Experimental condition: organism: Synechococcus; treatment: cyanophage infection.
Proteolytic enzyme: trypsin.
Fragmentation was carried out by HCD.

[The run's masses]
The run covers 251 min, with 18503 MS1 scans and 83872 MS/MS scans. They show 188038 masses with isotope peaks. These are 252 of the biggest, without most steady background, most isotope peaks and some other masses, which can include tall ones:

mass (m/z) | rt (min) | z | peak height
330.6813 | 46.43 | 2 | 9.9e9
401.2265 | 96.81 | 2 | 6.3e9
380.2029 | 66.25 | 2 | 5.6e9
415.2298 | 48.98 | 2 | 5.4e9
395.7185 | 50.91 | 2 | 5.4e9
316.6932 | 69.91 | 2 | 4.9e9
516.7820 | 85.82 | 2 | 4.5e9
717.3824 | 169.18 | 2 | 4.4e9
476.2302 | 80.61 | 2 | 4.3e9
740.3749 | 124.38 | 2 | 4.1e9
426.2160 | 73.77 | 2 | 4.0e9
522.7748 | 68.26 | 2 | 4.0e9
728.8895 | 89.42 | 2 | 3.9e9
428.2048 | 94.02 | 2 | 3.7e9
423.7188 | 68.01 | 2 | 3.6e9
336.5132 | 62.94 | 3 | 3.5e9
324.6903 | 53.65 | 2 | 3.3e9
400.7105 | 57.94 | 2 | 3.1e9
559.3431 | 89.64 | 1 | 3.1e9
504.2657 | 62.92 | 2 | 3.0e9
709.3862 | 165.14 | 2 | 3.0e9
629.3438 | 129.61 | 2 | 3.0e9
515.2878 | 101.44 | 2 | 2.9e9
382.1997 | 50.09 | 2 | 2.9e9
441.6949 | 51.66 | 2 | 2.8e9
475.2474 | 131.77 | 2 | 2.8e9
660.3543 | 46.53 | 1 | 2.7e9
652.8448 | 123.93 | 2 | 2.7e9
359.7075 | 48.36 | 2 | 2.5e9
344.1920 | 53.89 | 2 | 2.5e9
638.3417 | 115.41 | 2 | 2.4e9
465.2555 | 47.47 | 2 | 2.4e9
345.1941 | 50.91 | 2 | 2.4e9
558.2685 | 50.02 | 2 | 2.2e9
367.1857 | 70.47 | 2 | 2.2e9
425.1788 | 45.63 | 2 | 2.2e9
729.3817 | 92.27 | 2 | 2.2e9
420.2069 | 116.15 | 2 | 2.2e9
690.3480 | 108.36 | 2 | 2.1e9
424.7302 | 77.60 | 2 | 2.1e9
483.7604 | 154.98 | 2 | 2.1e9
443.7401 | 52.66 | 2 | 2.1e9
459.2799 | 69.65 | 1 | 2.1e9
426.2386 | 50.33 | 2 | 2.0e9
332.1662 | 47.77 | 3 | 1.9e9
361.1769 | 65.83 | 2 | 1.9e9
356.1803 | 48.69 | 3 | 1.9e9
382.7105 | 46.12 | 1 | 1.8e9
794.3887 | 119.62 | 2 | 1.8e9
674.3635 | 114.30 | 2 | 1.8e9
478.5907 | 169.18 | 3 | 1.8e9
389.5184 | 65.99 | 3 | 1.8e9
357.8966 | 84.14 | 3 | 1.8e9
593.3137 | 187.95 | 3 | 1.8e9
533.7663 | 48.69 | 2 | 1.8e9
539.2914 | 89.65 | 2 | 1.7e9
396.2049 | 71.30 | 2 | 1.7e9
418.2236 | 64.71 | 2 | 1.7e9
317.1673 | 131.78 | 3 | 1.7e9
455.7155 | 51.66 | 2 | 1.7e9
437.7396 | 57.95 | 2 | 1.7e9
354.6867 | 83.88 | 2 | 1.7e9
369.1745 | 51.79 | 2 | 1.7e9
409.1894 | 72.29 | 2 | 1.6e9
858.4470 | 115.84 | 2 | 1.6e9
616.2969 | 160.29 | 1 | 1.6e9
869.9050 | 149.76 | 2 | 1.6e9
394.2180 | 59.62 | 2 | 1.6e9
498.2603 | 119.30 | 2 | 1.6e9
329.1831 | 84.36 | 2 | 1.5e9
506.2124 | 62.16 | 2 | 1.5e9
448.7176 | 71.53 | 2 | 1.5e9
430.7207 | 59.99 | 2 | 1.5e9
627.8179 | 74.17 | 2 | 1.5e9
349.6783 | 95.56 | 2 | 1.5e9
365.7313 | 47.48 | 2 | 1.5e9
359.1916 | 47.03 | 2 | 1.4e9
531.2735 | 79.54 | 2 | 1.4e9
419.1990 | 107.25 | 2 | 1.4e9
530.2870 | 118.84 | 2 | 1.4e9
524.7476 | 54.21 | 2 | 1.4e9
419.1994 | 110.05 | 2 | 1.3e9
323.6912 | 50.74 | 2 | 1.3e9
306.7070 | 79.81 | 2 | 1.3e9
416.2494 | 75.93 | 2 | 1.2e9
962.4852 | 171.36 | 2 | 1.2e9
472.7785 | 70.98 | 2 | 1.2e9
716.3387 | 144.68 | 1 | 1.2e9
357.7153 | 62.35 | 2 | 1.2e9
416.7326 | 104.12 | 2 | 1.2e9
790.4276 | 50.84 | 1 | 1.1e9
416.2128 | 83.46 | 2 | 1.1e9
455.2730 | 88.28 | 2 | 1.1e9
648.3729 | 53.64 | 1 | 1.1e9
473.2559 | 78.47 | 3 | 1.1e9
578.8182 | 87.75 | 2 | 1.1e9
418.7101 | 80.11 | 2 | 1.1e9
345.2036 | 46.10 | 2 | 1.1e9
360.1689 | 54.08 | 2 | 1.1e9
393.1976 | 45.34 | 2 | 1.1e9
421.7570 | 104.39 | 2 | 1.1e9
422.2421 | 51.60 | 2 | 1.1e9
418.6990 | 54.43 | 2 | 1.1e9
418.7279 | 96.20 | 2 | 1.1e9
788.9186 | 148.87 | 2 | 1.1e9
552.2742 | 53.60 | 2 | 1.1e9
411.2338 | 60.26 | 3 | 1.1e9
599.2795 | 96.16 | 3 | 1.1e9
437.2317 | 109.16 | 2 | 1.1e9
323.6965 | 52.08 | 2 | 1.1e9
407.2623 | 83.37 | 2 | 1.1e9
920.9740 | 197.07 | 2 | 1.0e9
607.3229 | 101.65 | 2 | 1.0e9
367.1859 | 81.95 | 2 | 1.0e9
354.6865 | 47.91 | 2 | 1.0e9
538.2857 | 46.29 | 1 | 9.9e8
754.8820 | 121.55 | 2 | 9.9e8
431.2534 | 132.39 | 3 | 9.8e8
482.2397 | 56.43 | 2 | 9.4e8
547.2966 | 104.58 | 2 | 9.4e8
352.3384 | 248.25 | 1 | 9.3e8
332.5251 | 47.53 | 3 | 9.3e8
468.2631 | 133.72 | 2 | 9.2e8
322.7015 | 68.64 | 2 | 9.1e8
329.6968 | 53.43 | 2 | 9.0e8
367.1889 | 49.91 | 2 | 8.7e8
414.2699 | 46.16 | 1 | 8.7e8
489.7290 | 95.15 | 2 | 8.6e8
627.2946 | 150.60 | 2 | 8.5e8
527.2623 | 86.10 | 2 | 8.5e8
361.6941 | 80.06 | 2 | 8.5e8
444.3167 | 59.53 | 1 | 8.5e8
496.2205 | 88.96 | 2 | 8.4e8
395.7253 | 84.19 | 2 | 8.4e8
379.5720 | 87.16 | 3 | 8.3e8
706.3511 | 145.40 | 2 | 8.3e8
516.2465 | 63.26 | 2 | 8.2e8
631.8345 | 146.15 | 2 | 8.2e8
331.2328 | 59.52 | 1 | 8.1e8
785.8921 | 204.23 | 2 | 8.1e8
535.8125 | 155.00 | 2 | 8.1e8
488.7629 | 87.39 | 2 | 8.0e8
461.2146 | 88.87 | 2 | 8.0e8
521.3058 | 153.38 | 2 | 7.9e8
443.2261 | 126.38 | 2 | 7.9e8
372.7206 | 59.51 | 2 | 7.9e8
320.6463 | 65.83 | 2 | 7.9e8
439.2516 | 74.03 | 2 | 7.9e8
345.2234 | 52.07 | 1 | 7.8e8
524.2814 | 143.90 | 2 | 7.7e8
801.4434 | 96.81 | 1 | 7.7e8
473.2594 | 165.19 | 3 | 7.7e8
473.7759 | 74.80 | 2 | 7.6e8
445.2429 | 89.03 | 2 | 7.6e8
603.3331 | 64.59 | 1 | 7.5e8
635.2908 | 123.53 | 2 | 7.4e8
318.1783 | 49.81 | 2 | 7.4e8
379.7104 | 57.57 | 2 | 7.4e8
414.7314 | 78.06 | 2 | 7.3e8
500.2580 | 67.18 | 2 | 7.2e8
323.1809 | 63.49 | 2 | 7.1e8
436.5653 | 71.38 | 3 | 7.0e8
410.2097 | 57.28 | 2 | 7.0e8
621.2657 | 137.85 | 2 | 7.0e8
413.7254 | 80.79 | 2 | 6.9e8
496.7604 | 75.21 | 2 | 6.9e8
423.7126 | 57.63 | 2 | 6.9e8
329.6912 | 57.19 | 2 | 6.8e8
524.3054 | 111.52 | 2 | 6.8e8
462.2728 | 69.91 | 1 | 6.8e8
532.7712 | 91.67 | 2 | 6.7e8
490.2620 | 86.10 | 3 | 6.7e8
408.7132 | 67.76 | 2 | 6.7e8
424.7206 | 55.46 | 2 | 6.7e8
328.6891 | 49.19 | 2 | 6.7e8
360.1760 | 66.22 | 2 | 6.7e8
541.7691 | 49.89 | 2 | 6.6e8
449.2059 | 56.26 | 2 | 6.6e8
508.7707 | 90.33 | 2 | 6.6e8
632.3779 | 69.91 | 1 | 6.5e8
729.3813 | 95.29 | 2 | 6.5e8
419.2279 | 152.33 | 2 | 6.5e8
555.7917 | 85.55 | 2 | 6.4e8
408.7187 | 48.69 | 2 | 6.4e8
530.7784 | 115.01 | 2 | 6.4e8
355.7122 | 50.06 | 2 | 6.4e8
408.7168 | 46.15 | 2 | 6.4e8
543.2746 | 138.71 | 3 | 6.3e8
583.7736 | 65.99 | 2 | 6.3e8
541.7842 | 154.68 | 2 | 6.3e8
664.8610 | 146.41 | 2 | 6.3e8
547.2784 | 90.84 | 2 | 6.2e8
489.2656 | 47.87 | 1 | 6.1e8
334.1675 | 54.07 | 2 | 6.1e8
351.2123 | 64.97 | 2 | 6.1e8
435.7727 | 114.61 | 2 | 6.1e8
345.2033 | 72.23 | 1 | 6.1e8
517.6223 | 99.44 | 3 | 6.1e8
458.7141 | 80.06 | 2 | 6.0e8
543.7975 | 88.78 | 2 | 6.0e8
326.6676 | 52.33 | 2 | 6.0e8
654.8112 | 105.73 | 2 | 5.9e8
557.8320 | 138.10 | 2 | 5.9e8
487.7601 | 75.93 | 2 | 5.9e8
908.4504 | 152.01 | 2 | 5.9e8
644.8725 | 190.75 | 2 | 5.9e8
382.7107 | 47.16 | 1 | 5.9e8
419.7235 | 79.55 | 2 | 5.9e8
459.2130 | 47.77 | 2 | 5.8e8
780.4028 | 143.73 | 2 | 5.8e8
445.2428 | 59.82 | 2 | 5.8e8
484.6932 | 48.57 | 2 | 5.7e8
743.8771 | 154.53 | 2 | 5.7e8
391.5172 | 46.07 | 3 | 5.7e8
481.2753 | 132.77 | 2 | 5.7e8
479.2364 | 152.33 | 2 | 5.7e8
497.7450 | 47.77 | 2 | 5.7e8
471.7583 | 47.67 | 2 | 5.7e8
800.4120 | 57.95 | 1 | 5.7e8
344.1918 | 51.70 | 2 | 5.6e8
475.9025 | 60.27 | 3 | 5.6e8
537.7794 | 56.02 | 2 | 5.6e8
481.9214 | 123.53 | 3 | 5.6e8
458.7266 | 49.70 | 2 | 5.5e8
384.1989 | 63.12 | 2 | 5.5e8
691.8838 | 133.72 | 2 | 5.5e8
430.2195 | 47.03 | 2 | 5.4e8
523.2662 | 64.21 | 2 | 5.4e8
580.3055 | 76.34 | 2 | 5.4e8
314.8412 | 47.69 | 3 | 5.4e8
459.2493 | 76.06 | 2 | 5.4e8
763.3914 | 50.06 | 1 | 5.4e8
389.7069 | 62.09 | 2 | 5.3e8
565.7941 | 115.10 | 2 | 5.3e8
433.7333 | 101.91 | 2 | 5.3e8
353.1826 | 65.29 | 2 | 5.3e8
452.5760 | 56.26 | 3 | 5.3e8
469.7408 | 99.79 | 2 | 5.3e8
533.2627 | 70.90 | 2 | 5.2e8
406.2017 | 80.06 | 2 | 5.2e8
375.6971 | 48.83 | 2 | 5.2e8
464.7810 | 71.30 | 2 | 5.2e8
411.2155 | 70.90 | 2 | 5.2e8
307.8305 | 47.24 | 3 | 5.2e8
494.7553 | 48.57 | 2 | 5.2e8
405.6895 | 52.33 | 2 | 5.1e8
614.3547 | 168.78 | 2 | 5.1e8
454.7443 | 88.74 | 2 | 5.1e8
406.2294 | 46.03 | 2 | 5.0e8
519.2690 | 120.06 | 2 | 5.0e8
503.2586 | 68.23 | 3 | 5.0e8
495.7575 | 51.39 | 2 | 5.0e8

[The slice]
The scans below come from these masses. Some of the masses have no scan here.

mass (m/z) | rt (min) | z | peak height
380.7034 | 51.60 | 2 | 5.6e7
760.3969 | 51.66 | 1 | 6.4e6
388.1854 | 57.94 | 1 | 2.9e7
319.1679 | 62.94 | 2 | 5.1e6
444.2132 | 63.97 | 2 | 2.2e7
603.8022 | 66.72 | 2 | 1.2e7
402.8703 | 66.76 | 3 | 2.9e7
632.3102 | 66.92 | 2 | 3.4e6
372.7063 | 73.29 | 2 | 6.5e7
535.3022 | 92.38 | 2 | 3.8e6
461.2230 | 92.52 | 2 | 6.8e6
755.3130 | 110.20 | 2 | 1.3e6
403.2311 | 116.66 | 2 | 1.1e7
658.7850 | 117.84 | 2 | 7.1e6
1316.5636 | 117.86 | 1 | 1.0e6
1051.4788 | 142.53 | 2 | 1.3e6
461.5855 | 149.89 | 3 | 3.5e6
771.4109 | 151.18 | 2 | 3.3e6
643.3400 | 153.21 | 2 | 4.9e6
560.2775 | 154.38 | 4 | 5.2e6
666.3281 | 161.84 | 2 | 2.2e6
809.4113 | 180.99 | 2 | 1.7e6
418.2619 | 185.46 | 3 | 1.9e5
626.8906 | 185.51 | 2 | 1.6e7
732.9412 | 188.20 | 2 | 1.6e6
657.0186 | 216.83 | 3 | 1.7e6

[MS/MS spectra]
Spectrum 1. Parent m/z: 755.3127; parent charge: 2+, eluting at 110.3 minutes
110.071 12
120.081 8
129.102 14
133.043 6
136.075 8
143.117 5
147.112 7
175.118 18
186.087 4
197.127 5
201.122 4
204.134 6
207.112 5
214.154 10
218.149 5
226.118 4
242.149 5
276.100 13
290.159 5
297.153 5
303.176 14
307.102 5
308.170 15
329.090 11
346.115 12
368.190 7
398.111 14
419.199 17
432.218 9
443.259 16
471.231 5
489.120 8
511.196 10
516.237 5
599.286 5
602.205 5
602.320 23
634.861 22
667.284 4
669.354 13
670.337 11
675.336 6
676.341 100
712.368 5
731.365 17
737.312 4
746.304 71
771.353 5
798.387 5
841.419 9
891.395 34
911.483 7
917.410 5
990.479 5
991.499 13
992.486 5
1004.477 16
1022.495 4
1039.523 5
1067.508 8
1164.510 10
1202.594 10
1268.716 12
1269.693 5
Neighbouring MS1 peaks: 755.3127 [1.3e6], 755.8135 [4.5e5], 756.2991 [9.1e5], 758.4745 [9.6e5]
Match: QGC(cam)C(cam)LC(cam)EGLEQR
Conf.: 99%
Fragment ions:
746.30: precursor-H2O++
891.40: y7+
602.32: y5+
175.12: y1+
731.37: y6+
1004.48: y8+
303.18: y2+
346.12: b3+
329.09: b3-NH3+
1164.51: y9+
432.22: y3+
489.12: b4-NH3+
133.04: immonium C(cam)
602.21: b5-NH3+
186.09: b2+
Probably co-isolated: GLHYQLEPEPQAK, charge 2, m/z 755.38; its peaks: y1+ 147.11, y2+ 218.15, b3+ 308.17, y4+ 443.26, b4+ 471.23, y6+ 669.35, b7+ 841.42, y8+ 911.48, b9+ 1067.51, y10+ 1202.59

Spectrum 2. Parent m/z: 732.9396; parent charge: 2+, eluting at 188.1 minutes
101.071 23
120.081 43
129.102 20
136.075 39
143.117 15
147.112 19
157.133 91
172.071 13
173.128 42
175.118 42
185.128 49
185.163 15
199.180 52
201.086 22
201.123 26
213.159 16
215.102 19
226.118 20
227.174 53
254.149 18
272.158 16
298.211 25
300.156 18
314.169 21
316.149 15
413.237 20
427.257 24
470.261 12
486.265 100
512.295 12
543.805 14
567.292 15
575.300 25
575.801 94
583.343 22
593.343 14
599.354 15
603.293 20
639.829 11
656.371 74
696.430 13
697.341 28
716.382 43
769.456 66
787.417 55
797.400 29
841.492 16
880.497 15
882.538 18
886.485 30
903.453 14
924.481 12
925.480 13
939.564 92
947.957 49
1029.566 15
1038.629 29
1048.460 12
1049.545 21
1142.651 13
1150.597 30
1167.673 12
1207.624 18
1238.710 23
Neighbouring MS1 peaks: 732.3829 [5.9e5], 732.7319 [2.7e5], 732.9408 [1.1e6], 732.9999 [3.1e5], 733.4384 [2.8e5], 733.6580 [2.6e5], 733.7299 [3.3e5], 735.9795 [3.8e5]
Match: LLAEVGIIGLPNAGK
Conf.: 99%
Fragment ions:
486.27: y5+
939.56: y10+
656.37: y7+
769.46: y8+
227.17: b2+
199.18: a2+
1038.63: y11+
298.21: b3+
427.26: b4+
1238.71: y13+
583.34: b6+
314.17: LAE internal
413.24: LAEV internal
129.10: y1-H2O+
147.11: y1+
300.16: AEV internal
882.54: y9+
599.35: y6+
696.43: b7+
1167.67: y12+

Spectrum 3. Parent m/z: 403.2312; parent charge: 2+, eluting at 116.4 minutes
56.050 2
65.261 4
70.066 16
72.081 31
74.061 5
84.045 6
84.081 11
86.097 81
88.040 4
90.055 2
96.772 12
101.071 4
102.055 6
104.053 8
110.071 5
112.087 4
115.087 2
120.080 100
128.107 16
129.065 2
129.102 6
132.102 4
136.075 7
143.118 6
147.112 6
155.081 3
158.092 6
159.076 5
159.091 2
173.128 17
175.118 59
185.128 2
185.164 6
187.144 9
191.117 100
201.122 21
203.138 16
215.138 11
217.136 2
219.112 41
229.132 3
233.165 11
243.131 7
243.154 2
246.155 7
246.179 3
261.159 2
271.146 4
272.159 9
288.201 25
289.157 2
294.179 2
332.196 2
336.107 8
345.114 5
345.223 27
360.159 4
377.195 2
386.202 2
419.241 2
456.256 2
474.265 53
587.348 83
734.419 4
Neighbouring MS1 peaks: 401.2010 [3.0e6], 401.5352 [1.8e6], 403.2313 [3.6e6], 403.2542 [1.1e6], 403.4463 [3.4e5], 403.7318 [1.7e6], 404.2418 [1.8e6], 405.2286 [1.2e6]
Match: AFLADLR
Conf.: 95%
Fragment ions:
191.12: a2+
120.08: immonium F
587.35: y5+
86.10: immonium L/I
175.12: y1+
474.27: y4+
219.11: b2+
288.20: y2+
233.17: FL-CO internal
158.09: y1-NH3+
88.04: immonium D
112.09: immonium R-NH3
734.42: y6+
294.18: y5++
261.16: FL internal
332.20: b3+
456.26: y4-H2O+
386.20: y3-NH3+
185.13: LA internal

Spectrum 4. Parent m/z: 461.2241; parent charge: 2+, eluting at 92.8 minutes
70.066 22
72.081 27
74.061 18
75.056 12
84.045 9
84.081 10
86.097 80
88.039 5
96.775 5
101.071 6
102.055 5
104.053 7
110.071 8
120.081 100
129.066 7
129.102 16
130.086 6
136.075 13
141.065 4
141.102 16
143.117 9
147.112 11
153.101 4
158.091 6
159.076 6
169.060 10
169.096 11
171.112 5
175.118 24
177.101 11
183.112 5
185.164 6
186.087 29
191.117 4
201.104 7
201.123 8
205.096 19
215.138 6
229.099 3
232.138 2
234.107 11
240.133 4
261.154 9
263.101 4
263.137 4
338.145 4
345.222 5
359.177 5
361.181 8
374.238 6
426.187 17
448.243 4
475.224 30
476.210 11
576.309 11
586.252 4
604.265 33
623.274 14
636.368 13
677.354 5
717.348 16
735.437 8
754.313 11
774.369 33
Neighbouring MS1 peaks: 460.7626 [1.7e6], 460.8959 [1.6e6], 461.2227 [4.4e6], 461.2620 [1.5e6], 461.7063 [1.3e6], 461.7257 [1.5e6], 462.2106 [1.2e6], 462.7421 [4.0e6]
Match: FGLEGNER
Conf.: 98%
Fragment ions:
120.08: immonium F
86.10: immonium L/I
774.37: y7+
604.27: y5+
475.22: y4+
175.12: y1+
205.10: b2+
717.35: y6+
177.10: a2+
143.12: GL-CO internal
84.05: immonium E-H2O
158.09: y1-NH3+
102.06: immonium E
359.18: y6++
171.11: GL internal
586.25: y5-H2O+

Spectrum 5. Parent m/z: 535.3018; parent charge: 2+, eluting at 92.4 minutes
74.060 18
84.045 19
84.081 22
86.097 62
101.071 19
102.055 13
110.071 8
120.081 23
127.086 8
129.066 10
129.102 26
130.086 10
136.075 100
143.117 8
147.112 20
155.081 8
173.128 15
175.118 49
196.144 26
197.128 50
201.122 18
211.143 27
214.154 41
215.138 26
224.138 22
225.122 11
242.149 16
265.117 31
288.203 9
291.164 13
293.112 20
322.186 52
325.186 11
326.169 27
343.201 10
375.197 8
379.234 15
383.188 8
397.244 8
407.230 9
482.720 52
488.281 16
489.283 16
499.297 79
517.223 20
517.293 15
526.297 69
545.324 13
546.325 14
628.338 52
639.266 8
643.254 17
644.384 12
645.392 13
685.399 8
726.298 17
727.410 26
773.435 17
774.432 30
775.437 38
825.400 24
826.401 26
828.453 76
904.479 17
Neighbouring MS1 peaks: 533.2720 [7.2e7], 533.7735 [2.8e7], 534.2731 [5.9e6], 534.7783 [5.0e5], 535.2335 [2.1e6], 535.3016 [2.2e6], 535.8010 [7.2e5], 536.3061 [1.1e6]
Match: QLTVEPVQR
Conf.: 99%
Fragment ions:
499.30: y4+
828.45: y7+
526.30: precursor-H2O++
86.10: immonium L/I
628.34: y5+
175.12: y1+
214.15: a2+
326.17: b3-NH3+
727.41: y6+
224.14: b2-H2O+
84.05: immonium E-H2O
101.07: a1+
74.06: immonium T
242.15: b2+
102.06: immonium E
325.19: b3-H2O+
225.12: b2-NH3+

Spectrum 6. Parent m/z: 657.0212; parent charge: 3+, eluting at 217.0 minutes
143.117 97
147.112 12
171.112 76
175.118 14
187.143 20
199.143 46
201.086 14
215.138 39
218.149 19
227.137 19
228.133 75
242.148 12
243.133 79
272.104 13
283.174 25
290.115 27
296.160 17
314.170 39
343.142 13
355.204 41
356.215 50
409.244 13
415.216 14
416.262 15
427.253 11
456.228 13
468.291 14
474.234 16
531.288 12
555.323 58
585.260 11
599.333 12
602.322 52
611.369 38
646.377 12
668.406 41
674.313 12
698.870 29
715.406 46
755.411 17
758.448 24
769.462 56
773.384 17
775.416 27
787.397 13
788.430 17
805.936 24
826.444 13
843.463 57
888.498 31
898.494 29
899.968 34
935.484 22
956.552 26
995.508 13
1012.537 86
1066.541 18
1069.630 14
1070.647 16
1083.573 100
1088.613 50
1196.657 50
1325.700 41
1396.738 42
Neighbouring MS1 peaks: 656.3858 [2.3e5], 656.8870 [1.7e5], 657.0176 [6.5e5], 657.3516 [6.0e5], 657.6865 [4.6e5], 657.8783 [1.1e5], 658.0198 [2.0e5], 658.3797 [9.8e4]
Match: VAGMTLAELANETLSLHAK
Conf.: 99%
Fragment ions:
1083.57: y10+
143.12: a2+
1012.54: y9+
243.13: EL internal
171.11: b2+
228.13: b3+
555.32: y5+
1196.66: y11+
1396.74: y13+
668.41: y6+
355.20: y3+
1325.70: y12+
314.17: LAE internal
215.14: TL internal
899.97: y17++
698.87: y13++
898.49: y8+
290.12: GMT internal
805.94: y15++
935.48: y18++
187.14: TL-CO internal
218.15: y2+
1066.54: y10-NH3+
296.16: LAE-H2O internal
755.41: y14++
773.38: b8+
468.29: y4+
201.09: AE internal
415.22: TLAE internal
272.10: GMT-H2O internal
995.51: y9-NH3+
147.11: y1+
427.25: LAEL internal

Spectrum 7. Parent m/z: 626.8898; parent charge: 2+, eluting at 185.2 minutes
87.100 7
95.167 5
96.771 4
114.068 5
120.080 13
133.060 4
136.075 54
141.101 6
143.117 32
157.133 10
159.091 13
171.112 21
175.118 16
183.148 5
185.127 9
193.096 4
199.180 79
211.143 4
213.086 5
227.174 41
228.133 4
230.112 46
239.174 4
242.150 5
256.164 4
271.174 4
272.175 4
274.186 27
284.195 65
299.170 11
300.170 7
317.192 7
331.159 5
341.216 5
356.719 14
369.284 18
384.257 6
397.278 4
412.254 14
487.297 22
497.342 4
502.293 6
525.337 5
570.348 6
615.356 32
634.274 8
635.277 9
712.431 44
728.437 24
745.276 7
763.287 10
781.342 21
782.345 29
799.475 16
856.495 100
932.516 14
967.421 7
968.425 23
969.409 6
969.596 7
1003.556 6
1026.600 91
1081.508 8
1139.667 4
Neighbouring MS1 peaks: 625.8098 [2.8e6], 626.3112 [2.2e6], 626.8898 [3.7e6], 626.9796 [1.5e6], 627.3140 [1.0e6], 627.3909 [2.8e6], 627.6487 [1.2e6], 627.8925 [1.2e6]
Match: IIGIGAIQGLAAR
Conf.: 99%
Fragment ions:
856.50: y9+
1026.60: y11+
199.18: a2+
284.20: b3+
227.17: b2+
143.12: IG-CO internal
615.36: y6+
728.44: y7+
487.30: y5+
171.11: IG internal
369.28: a4+
175.12: y1+
799.48: y8+
412.25: IQGL internal
299.17: IQG internal
157.13: AI-CO internal
185.13: AI internal
317.19: y3+
570.35: y12++
525.34: b6+
341.22: IGIG internal
242.15: IQ internal
256.16: LAA internal
497.34: a6+
228.13: GIG internal
397.28: b4+

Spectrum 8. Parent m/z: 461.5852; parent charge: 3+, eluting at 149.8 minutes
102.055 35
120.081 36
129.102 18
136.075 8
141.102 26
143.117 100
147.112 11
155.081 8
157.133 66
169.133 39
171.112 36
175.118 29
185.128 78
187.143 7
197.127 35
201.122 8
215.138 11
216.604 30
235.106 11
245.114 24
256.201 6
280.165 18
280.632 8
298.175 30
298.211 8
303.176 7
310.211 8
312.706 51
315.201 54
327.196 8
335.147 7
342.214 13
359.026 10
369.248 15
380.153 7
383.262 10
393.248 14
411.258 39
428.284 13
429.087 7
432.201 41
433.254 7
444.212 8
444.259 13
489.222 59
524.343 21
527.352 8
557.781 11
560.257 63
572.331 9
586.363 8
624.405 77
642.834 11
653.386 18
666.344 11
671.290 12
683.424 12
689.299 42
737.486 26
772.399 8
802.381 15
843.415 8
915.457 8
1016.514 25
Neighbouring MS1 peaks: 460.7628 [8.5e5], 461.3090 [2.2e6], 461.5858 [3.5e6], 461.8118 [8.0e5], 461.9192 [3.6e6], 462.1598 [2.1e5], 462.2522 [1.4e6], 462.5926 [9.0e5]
Match: AVPVTLIEAGPC(cam)R
Conf.: 99%
Fragment ions:
143.12: a2+
560.26: y5+
489.22: y4+
689.30: y6+
432.20: y3+
411.26: PVTL internal
171.11: b2+
102.06: immonium E
298.18: PVT internal
216.60: y3++
175.12: y1+
1016.51: y9+
245.11: y4++
524.34: PVTLI internal
653.39: PVTLIE internal
280.17: PVT-H2O internal
802.38: y7+
671.29: y6-H2O+
280.63: y5++
915.46: y8+
335.15: y2+
Probably co-isolated: AILPVLPAK, charge 2, m/z 461.31; its peaks: y1+ 147.11, b2+ 185.13, b3+ 298.21, y3+ 315.20, y4+ 428.28, y5+ 527.35, y6+ 624.41, y7+ 737.49

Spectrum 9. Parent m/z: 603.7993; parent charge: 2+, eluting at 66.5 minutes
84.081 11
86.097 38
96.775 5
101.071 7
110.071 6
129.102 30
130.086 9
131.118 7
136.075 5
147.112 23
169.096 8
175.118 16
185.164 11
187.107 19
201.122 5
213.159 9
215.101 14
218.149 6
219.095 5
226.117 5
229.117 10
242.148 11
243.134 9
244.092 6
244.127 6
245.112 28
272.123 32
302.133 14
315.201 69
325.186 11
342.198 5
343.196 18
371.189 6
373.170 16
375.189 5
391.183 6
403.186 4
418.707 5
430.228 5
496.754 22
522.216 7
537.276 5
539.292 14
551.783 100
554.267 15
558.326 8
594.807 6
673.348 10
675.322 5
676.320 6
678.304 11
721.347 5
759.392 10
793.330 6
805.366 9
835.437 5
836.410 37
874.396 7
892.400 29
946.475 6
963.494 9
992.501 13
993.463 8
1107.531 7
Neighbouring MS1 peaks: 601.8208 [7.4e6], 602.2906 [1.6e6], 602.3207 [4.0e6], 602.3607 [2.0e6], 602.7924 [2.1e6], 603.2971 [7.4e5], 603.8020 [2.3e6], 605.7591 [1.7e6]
Match: VDGVYDKDPAK
Conf.: 90%
Fragment ions:
315.20: y3+
836.41: y7+
272.12: b3+
129.10: y1-H2O+
892.40: b8+
147.11: y1+
496.75: y9++
187.11: a2+
343.20: a4+
554.27: y10++
215.10: b2+
992.50: y9+
84.08: immonium K-NH3
673.35: y6+
130.09: y1-NH3+
558.33: y5+
169.10: PA internal
1107.53: y10+
522.22: YDKD internal
874.40: b8-H2O+
218.15: y2+
244.13: a3+
371.19: b4+
136.08: immonium Y
201.12: y2-NH3+
430.23: y4+
418.71: y7++

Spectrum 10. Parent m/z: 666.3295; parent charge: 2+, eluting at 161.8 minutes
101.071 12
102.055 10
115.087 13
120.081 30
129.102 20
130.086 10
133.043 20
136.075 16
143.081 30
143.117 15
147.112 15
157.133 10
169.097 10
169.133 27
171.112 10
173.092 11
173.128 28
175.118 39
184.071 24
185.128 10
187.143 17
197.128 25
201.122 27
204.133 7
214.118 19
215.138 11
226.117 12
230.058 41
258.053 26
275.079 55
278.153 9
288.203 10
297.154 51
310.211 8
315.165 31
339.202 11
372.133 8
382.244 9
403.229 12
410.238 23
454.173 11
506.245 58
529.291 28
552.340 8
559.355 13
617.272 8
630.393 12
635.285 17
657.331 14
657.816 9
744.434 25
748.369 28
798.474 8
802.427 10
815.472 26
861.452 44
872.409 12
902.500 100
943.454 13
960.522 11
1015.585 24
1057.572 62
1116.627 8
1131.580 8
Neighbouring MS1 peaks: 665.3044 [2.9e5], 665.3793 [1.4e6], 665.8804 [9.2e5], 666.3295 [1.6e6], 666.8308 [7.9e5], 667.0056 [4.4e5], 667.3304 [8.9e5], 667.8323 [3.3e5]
Match: C(cam)NPVLLEPMMK
Conf.: 99%
Fragment ions:
1057.57: y9+
506.25: y4+
275.08: b2+
861.45: y7+
529.29: y9++
748.37: y6+
258.05: b2-NH3+
133.04: a1+
129.10: y1-H2O+
635.29: y5+
147.11: y1+
454.17: b4-NH3+
960.52: y8+
130.09: y1-NH3+
102.06: immonium E
657.82: precursor-NH3++
278.15: y2+
372.13: b3+
310.21: PVL internal
617.27: y5-H2O+
552.34: PVLLE internal
Probably co-isolated: AAATISANASAIIR, charge 2, m/z 665.38; its peaks: b2+ 143.08, y1+ 175.12, b3+ 214.12, y2+ 288.20, b4+ 315.17, y5+ 559.36, y6+ 630.39, y7+ 744.43, y8+ 815.47, y9+ 902.50, y10+ 1015.59, y11+ 1116.63

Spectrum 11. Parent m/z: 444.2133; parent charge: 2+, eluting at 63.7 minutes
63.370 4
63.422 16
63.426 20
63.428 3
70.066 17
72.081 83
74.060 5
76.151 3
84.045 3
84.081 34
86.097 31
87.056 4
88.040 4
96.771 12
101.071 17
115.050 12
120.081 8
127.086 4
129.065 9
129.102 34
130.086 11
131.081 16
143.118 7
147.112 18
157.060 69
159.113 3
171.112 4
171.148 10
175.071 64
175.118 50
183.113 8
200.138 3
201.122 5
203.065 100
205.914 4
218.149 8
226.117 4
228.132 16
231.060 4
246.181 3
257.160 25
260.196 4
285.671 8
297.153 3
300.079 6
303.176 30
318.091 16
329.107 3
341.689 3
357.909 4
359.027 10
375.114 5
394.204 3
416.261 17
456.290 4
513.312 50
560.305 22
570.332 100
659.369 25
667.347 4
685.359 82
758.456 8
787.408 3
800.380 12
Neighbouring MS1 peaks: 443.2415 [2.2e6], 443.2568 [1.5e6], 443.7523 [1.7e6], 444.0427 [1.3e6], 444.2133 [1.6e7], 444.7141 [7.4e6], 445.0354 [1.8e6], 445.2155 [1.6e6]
Match: SDDGPLQR
Conf.: 99%
Fragment ions:
570.33: y5+
203.07: b2+
685.36: y6+
175.07: a2+
175.12: y1+
513.31: y4+
86.10: immonium L/I
303.18: y2+
257.16: y4++
416.26: y3+
70.07: immonium P
101.07: immonium Q
318.09: b3+
800.38: y7+
285.67: y5++
300.08: b3-H2O+
375.11: b4+
88.04: immonium D
667.35: y6-H2O+
231.06: DD internal
84.05: immonium Q-NH3

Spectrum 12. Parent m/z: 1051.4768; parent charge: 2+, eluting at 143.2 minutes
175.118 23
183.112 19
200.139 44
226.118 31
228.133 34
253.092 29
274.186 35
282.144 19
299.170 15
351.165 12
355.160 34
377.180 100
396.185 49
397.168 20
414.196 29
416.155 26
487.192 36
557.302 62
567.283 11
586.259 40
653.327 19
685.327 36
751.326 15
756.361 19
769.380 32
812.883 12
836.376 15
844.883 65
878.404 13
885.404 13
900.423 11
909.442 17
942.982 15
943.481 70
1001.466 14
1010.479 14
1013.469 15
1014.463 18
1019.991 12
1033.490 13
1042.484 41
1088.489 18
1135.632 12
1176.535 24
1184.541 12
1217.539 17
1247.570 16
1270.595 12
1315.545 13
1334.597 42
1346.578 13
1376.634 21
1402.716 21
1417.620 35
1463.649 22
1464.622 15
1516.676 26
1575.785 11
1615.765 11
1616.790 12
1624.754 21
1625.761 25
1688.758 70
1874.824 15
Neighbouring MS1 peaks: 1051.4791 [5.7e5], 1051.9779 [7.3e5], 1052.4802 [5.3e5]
Match: DHYAVVAEESTMPDPADVR
Conf.: 99%
Fragment ions:
557.30: y5+
586.26: b5+
685.33: b6+
487.19: b4+
274.19: y2+
1417.62: y13+
769.38: y7+
253.09: b2+
416.16: b3+
1516.68: y14+
175.12: y1+
756.36: b7+
1088.49: y10+
1217.54: y11+
1001.47: y9+
1315.55: b12-H2O+
885.40: b8+
1346.58: y12+
900.42: y8+
1615.77: y15+

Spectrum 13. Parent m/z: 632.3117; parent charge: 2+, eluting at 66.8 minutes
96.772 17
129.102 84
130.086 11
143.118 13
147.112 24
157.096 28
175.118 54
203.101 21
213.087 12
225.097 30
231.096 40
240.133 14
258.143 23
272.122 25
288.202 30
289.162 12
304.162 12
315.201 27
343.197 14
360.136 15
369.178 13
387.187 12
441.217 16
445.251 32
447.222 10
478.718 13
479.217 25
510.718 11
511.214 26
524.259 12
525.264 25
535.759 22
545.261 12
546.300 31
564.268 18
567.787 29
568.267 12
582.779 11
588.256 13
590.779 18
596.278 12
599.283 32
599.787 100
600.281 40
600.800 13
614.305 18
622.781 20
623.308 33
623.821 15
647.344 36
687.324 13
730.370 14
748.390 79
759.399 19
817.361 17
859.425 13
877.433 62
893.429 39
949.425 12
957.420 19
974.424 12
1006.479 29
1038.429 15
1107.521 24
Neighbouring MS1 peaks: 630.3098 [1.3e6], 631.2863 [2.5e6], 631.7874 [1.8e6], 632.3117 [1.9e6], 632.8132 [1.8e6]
Compared with scan 9, the neutral mass is about 57.02 Da heavier. Shared peaks include that scan's b3+, y1+ and y3+. Moved by the same mass, divided by the ion's charge: scan 9's b8+ to 949.43, y6+ to 730.37, y7+ to 893.43, y7++ to 447.22, y9++ to 525.26.
Match: VDGVYDK(cam)DPAK
Conf.: 50%
Lower-ranked matches: VDGVYD(cam)KDPAK - 10%; VDGVYDKD(cam)PAK - 10%; something unlisted - 30%
The peaks do not settle the modification site.
Fragment ions for the first candidate:
129.10: y1-H2O+
893.43: y7+
623.31: precursor-H2O++
315.20: y3+
272.12: b3+
525.26: y9++
147.11: y1+
817.36: b7-NH3+
730.37: y6+
949.43: b8+
582.78: y10++
130.09: y1-NH3+
447.22: y7++

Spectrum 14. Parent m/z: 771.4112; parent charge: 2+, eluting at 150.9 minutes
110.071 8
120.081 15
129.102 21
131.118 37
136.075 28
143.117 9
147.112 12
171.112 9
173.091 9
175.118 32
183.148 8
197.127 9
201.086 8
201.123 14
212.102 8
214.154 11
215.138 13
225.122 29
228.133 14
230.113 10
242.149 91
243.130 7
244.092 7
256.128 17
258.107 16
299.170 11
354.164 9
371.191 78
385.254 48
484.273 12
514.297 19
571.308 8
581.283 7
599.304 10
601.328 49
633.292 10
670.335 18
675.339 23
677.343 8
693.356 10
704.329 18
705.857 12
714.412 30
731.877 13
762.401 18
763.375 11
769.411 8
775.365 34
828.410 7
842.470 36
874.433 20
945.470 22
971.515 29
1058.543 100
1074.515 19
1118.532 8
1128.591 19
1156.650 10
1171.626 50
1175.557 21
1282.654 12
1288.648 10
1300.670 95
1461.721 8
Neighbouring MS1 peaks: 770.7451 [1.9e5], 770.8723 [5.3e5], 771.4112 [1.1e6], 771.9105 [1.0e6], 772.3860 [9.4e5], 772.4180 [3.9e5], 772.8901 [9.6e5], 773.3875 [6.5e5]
Match: LQELSEQLSEPLR
Conf.: 99%
Fragment ions:
1058.54: y9+
1300.67: y11+
242.15: b2+
371.19: b3+
1171.63: y10+
601.33: y5+
385.25: y3+
842.47: y7+
175.12: y1+
714.41: y6+
971.52: y8+
225.12: b2-NH3+
514.30: y4+
762.40: precursor-H2O++
258.11: QE internal
201.12: LS internal
484.27: b4+
705.86: y12-H2O++
1282.65: y11-H2O+
214.15: a2+
230.11: QE-CO internal
354.16: b3-NH3+
571.31: b5+
828.41: b7+

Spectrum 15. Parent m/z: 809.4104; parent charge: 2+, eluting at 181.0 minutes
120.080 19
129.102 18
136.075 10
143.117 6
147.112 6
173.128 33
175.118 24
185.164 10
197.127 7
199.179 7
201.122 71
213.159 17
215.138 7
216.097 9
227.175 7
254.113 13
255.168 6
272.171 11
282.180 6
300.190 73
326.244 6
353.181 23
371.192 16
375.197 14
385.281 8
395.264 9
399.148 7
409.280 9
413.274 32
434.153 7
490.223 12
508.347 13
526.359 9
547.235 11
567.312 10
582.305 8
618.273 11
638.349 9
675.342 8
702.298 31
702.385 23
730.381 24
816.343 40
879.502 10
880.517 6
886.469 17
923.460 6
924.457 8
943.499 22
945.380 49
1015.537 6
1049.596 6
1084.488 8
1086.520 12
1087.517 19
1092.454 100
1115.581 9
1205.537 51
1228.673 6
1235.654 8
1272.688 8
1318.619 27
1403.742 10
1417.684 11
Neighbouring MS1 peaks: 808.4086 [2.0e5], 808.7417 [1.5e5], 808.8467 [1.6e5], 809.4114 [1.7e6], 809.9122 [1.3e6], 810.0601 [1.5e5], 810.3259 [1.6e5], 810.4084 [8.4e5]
Match: TVVLLFENPDDAER
Conf.: 99%
Fragment ions:
1092.45: y9+
300.19: b3+
201.12: b2+
1205.54: y10+
945.38: y8+
816.34: y7+
173.13: a2+
413.27: b4+
702.30: y6+
1318.62: y11+
175.12: y1+
120.08: immonium F
213.16: VL internal
375.20: y3+
508.35: b5-H2O+
490.22: y4+
1417.68: y12+
185.16: VL-CO internal
395.26: b4-H2O+
526.36: b5+
385.28: a4+
399.15: PDDA internal
227.18: LL internal
199.18: LL-CO internal
326.24: VLL internal
282.18: b3-H2O+

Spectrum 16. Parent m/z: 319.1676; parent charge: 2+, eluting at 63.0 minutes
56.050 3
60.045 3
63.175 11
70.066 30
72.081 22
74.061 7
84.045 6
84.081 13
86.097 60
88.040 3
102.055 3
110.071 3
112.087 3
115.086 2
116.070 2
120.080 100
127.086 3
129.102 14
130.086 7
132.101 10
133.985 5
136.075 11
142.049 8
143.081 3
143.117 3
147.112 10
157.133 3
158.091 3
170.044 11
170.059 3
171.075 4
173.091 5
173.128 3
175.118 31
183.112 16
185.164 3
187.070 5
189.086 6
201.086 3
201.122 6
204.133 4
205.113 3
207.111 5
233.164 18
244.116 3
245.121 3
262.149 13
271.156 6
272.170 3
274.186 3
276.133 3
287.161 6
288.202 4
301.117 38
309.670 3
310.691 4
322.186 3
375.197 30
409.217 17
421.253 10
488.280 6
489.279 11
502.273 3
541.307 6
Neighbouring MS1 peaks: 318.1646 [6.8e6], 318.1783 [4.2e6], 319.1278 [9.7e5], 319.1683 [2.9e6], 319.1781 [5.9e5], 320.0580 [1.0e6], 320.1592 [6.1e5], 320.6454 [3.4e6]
Match: no peptide assigned

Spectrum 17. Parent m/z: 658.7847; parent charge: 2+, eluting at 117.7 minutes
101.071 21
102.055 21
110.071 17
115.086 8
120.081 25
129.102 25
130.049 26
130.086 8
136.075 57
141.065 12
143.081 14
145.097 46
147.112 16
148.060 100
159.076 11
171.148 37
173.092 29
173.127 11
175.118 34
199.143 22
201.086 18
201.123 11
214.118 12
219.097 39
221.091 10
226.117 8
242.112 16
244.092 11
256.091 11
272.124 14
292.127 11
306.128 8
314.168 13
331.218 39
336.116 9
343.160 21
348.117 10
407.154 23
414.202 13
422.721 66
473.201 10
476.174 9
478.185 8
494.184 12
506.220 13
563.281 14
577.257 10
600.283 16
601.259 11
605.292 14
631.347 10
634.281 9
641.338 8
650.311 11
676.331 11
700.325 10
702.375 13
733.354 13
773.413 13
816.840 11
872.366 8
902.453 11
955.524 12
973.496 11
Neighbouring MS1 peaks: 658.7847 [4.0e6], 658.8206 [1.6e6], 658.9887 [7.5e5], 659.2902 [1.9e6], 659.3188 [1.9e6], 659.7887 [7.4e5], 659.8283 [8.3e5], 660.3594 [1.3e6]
Match: VVDAGYAGYDSAE
Conf.: 99%
Fragment ions:
148.06: y1+
136.08: immonium Y
219.10: y2+
171.15: a2+
130.05: y1-H2O+
407.15: DAGY internal
199.14: b2+
102.06: immonium E
343.16: VDAG internal
201.09: y2-H2O+
605.29: b6+
314.17: b3+
733.35: b8+
244.09: DAG internal
676.33: b7+
292.13: AGY internal
336.12: GYD internal
306.13: y3+

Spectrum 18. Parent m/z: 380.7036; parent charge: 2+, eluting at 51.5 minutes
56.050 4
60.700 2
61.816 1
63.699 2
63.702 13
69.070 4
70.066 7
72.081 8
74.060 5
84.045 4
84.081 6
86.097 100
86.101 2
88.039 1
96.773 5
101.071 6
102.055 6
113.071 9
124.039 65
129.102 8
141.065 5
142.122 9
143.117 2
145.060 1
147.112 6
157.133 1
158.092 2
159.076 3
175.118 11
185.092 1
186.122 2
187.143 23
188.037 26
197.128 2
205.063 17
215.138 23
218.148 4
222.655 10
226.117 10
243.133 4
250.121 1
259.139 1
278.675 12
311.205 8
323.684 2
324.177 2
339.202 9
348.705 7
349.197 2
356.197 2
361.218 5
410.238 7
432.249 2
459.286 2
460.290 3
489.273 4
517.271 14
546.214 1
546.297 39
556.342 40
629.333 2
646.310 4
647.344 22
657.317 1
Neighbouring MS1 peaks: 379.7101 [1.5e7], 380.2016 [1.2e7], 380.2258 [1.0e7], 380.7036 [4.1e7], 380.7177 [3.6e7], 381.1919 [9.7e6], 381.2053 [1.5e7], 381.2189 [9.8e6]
Match: GM(ox)PGAIAK
Conf.: 95%
Fragment ions:
86.10: immonium L/I
556.34: y6+
205.06: b2+
278.68: y6++
226.12: PGA internal
339.20: PGAI internal
129.10: y1-H2O+
348.71: precursor-CH4SO++
70.07: immonium P
410.24: PGAIA internal
147.11: y1+
84.08: immonium K-NH3
141.07: b2-CH4SO+
218.15: y2+
459.29: y5+

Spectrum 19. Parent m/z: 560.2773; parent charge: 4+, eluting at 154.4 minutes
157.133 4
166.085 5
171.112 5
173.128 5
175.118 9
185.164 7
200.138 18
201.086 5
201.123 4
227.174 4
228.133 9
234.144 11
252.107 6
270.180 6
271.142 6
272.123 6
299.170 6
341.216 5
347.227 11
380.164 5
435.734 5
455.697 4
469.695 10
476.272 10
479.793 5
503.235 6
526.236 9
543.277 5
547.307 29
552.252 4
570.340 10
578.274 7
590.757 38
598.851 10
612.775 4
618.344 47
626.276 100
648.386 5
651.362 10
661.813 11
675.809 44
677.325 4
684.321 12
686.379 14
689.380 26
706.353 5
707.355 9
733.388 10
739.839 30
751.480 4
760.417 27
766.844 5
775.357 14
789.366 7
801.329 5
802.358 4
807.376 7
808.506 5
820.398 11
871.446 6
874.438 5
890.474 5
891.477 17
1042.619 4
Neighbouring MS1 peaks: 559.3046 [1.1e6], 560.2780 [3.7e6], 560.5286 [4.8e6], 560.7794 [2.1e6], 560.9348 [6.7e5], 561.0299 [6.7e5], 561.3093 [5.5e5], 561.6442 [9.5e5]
Match: GGHQGSNYHLEAVQAAAAELSK
Conf.: 99%
Fragment ions:
626.28: b12++
618.34: y6+
675.81: b13++
590.76: b11++
739.84: b14++
547.31: y5+
760.42: y8+
689.38: y7+
200.14: VQ-CO internal
775.36: b15++
234.14: y2+
347.23: y3+
469.70: b9++
476.27: y4+
228.13: VQ internal
526.24: b10++
252.11: b3+
272.12: AAE internal
299.17: AVQ internal
871.45: y9-NH3+
173.13: LS-CO internal
380.16: b4+
171.11: AV internal
435.73: y9-H2O++
766.84: b15-NH3++
201.09: EA internal
801.33: b8+
802.36: b16-NH3++
201.12: LS internal

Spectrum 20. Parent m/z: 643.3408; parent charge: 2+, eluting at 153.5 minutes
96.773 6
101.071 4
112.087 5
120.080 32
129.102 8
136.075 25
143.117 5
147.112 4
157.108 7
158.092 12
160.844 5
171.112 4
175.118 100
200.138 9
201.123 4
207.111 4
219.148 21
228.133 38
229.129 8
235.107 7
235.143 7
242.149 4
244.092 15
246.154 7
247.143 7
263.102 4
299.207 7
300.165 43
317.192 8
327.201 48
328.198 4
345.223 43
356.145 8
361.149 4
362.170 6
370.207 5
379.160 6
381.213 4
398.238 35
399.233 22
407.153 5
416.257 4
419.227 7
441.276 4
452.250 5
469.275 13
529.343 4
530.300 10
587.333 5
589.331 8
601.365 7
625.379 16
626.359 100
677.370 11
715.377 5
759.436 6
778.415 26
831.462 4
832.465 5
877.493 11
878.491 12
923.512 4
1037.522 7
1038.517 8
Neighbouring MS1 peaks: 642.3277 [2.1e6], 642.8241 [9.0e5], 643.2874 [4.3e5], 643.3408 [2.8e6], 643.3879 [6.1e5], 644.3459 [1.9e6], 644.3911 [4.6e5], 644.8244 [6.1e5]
Match: VFDYGLGISANK with an M+2 precursor
Conf.: 60%
Lower-ranked matches: something unlisted - 40%
Fragment ions:
120.08: immonium F
136.08: immonium Y
219.15: a2+
129.10: y1-H2O+
229.13: b2-H2O+
589.33: y6+
1038.52: y10+ M+1
1037.52: y10+
247.14: b2+
419.23: y4+
362.17: b3+
759.44: y8+
147.11: y1+

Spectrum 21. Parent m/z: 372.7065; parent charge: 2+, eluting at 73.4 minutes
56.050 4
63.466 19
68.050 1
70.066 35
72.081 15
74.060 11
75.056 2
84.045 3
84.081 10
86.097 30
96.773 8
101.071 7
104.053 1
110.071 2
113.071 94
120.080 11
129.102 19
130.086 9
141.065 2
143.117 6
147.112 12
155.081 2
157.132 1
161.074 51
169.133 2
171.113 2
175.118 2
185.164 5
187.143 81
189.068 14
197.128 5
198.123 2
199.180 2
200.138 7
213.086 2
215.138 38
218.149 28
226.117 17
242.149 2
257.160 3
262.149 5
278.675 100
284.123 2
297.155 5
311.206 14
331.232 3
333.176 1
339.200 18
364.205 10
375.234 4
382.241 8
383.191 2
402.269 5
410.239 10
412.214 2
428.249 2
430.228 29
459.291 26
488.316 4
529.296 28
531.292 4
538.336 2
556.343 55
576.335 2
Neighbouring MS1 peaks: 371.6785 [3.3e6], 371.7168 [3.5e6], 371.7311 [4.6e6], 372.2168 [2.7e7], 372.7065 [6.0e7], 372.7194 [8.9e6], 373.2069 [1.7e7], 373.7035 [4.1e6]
Relative to scan 18, the neutral mass is about 15.99 Da lighter. Recurring here: scan 18's y1+, y2+, y5+, y6+ and y6++. Moved by the same mass: that scan's b2+ to 189.07.
Match: GMPGAIAK
Conf.: 99%
Fragment ions:
278.68: y6++
556.34: y6+
161.07: a2+
70.07: immonium P
86.10: immonium L/I
218.15: y2+
459.29: y5+
129.10: y1-H2O+
339.20: PGAI internal
226.12: PGA internal
189.07: b2+
147.11: y1+
410.24: PGAIA internal
84.08: immonium K-NH3
130.09: y1-NH3+
200.14: y2-H2O+
402.27: y4+
331.23: y3+
155.08: PG internal
242.15: GAI internal
104.05: immonium M

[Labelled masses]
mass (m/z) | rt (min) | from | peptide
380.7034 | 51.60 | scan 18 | GM(ox)PGAIAK
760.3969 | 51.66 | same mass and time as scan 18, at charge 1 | GM(ox)PGAIAK
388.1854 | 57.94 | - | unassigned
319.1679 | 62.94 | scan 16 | unassigned
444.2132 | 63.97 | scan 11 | SDDGPLQR
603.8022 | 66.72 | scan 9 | VDGVYDKDPAK
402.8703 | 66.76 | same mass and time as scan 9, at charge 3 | VDGVYDKDPAK
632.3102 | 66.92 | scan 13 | VDGVYDK(cam)DPAK (uncertain)
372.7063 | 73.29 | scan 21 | GMPGAIAK
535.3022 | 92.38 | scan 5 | QLTVEPVQR
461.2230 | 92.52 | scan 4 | FGLEGNER
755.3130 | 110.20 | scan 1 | QGC(cam)C(cam)LC(cam)EGLEQR
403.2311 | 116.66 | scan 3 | AFLADLR
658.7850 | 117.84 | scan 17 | VVDAGYAGYDSAE
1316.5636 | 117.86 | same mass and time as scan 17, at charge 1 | VVDAGYAGYDSAE
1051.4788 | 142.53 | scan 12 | DHYAVVAEESTMPDPADVR
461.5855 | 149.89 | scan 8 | AVPVTLIEAGPC(cam)R
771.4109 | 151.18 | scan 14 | LQELSEQLSEPLR
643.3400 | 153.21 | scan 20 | VFDYGLGISANK with an M+2 precursor (uncertain)
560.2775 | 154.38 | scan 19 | GGHQGSNYHLEAVQAAAAELSK
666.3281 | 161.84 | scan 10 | C(cam)NPVLLEPMMK
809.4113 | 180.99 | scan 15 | TVVLLFENPDDAER
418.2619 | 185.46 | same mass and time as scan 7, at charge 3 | IIGIGAIQGLAAR
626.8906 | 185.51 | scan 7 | IIGIGAIQGLAAR
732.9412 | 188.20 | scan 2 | LLAEVGIIGLPNAGK
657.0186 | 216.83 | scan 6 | VAGMTLAELANETLSLHAK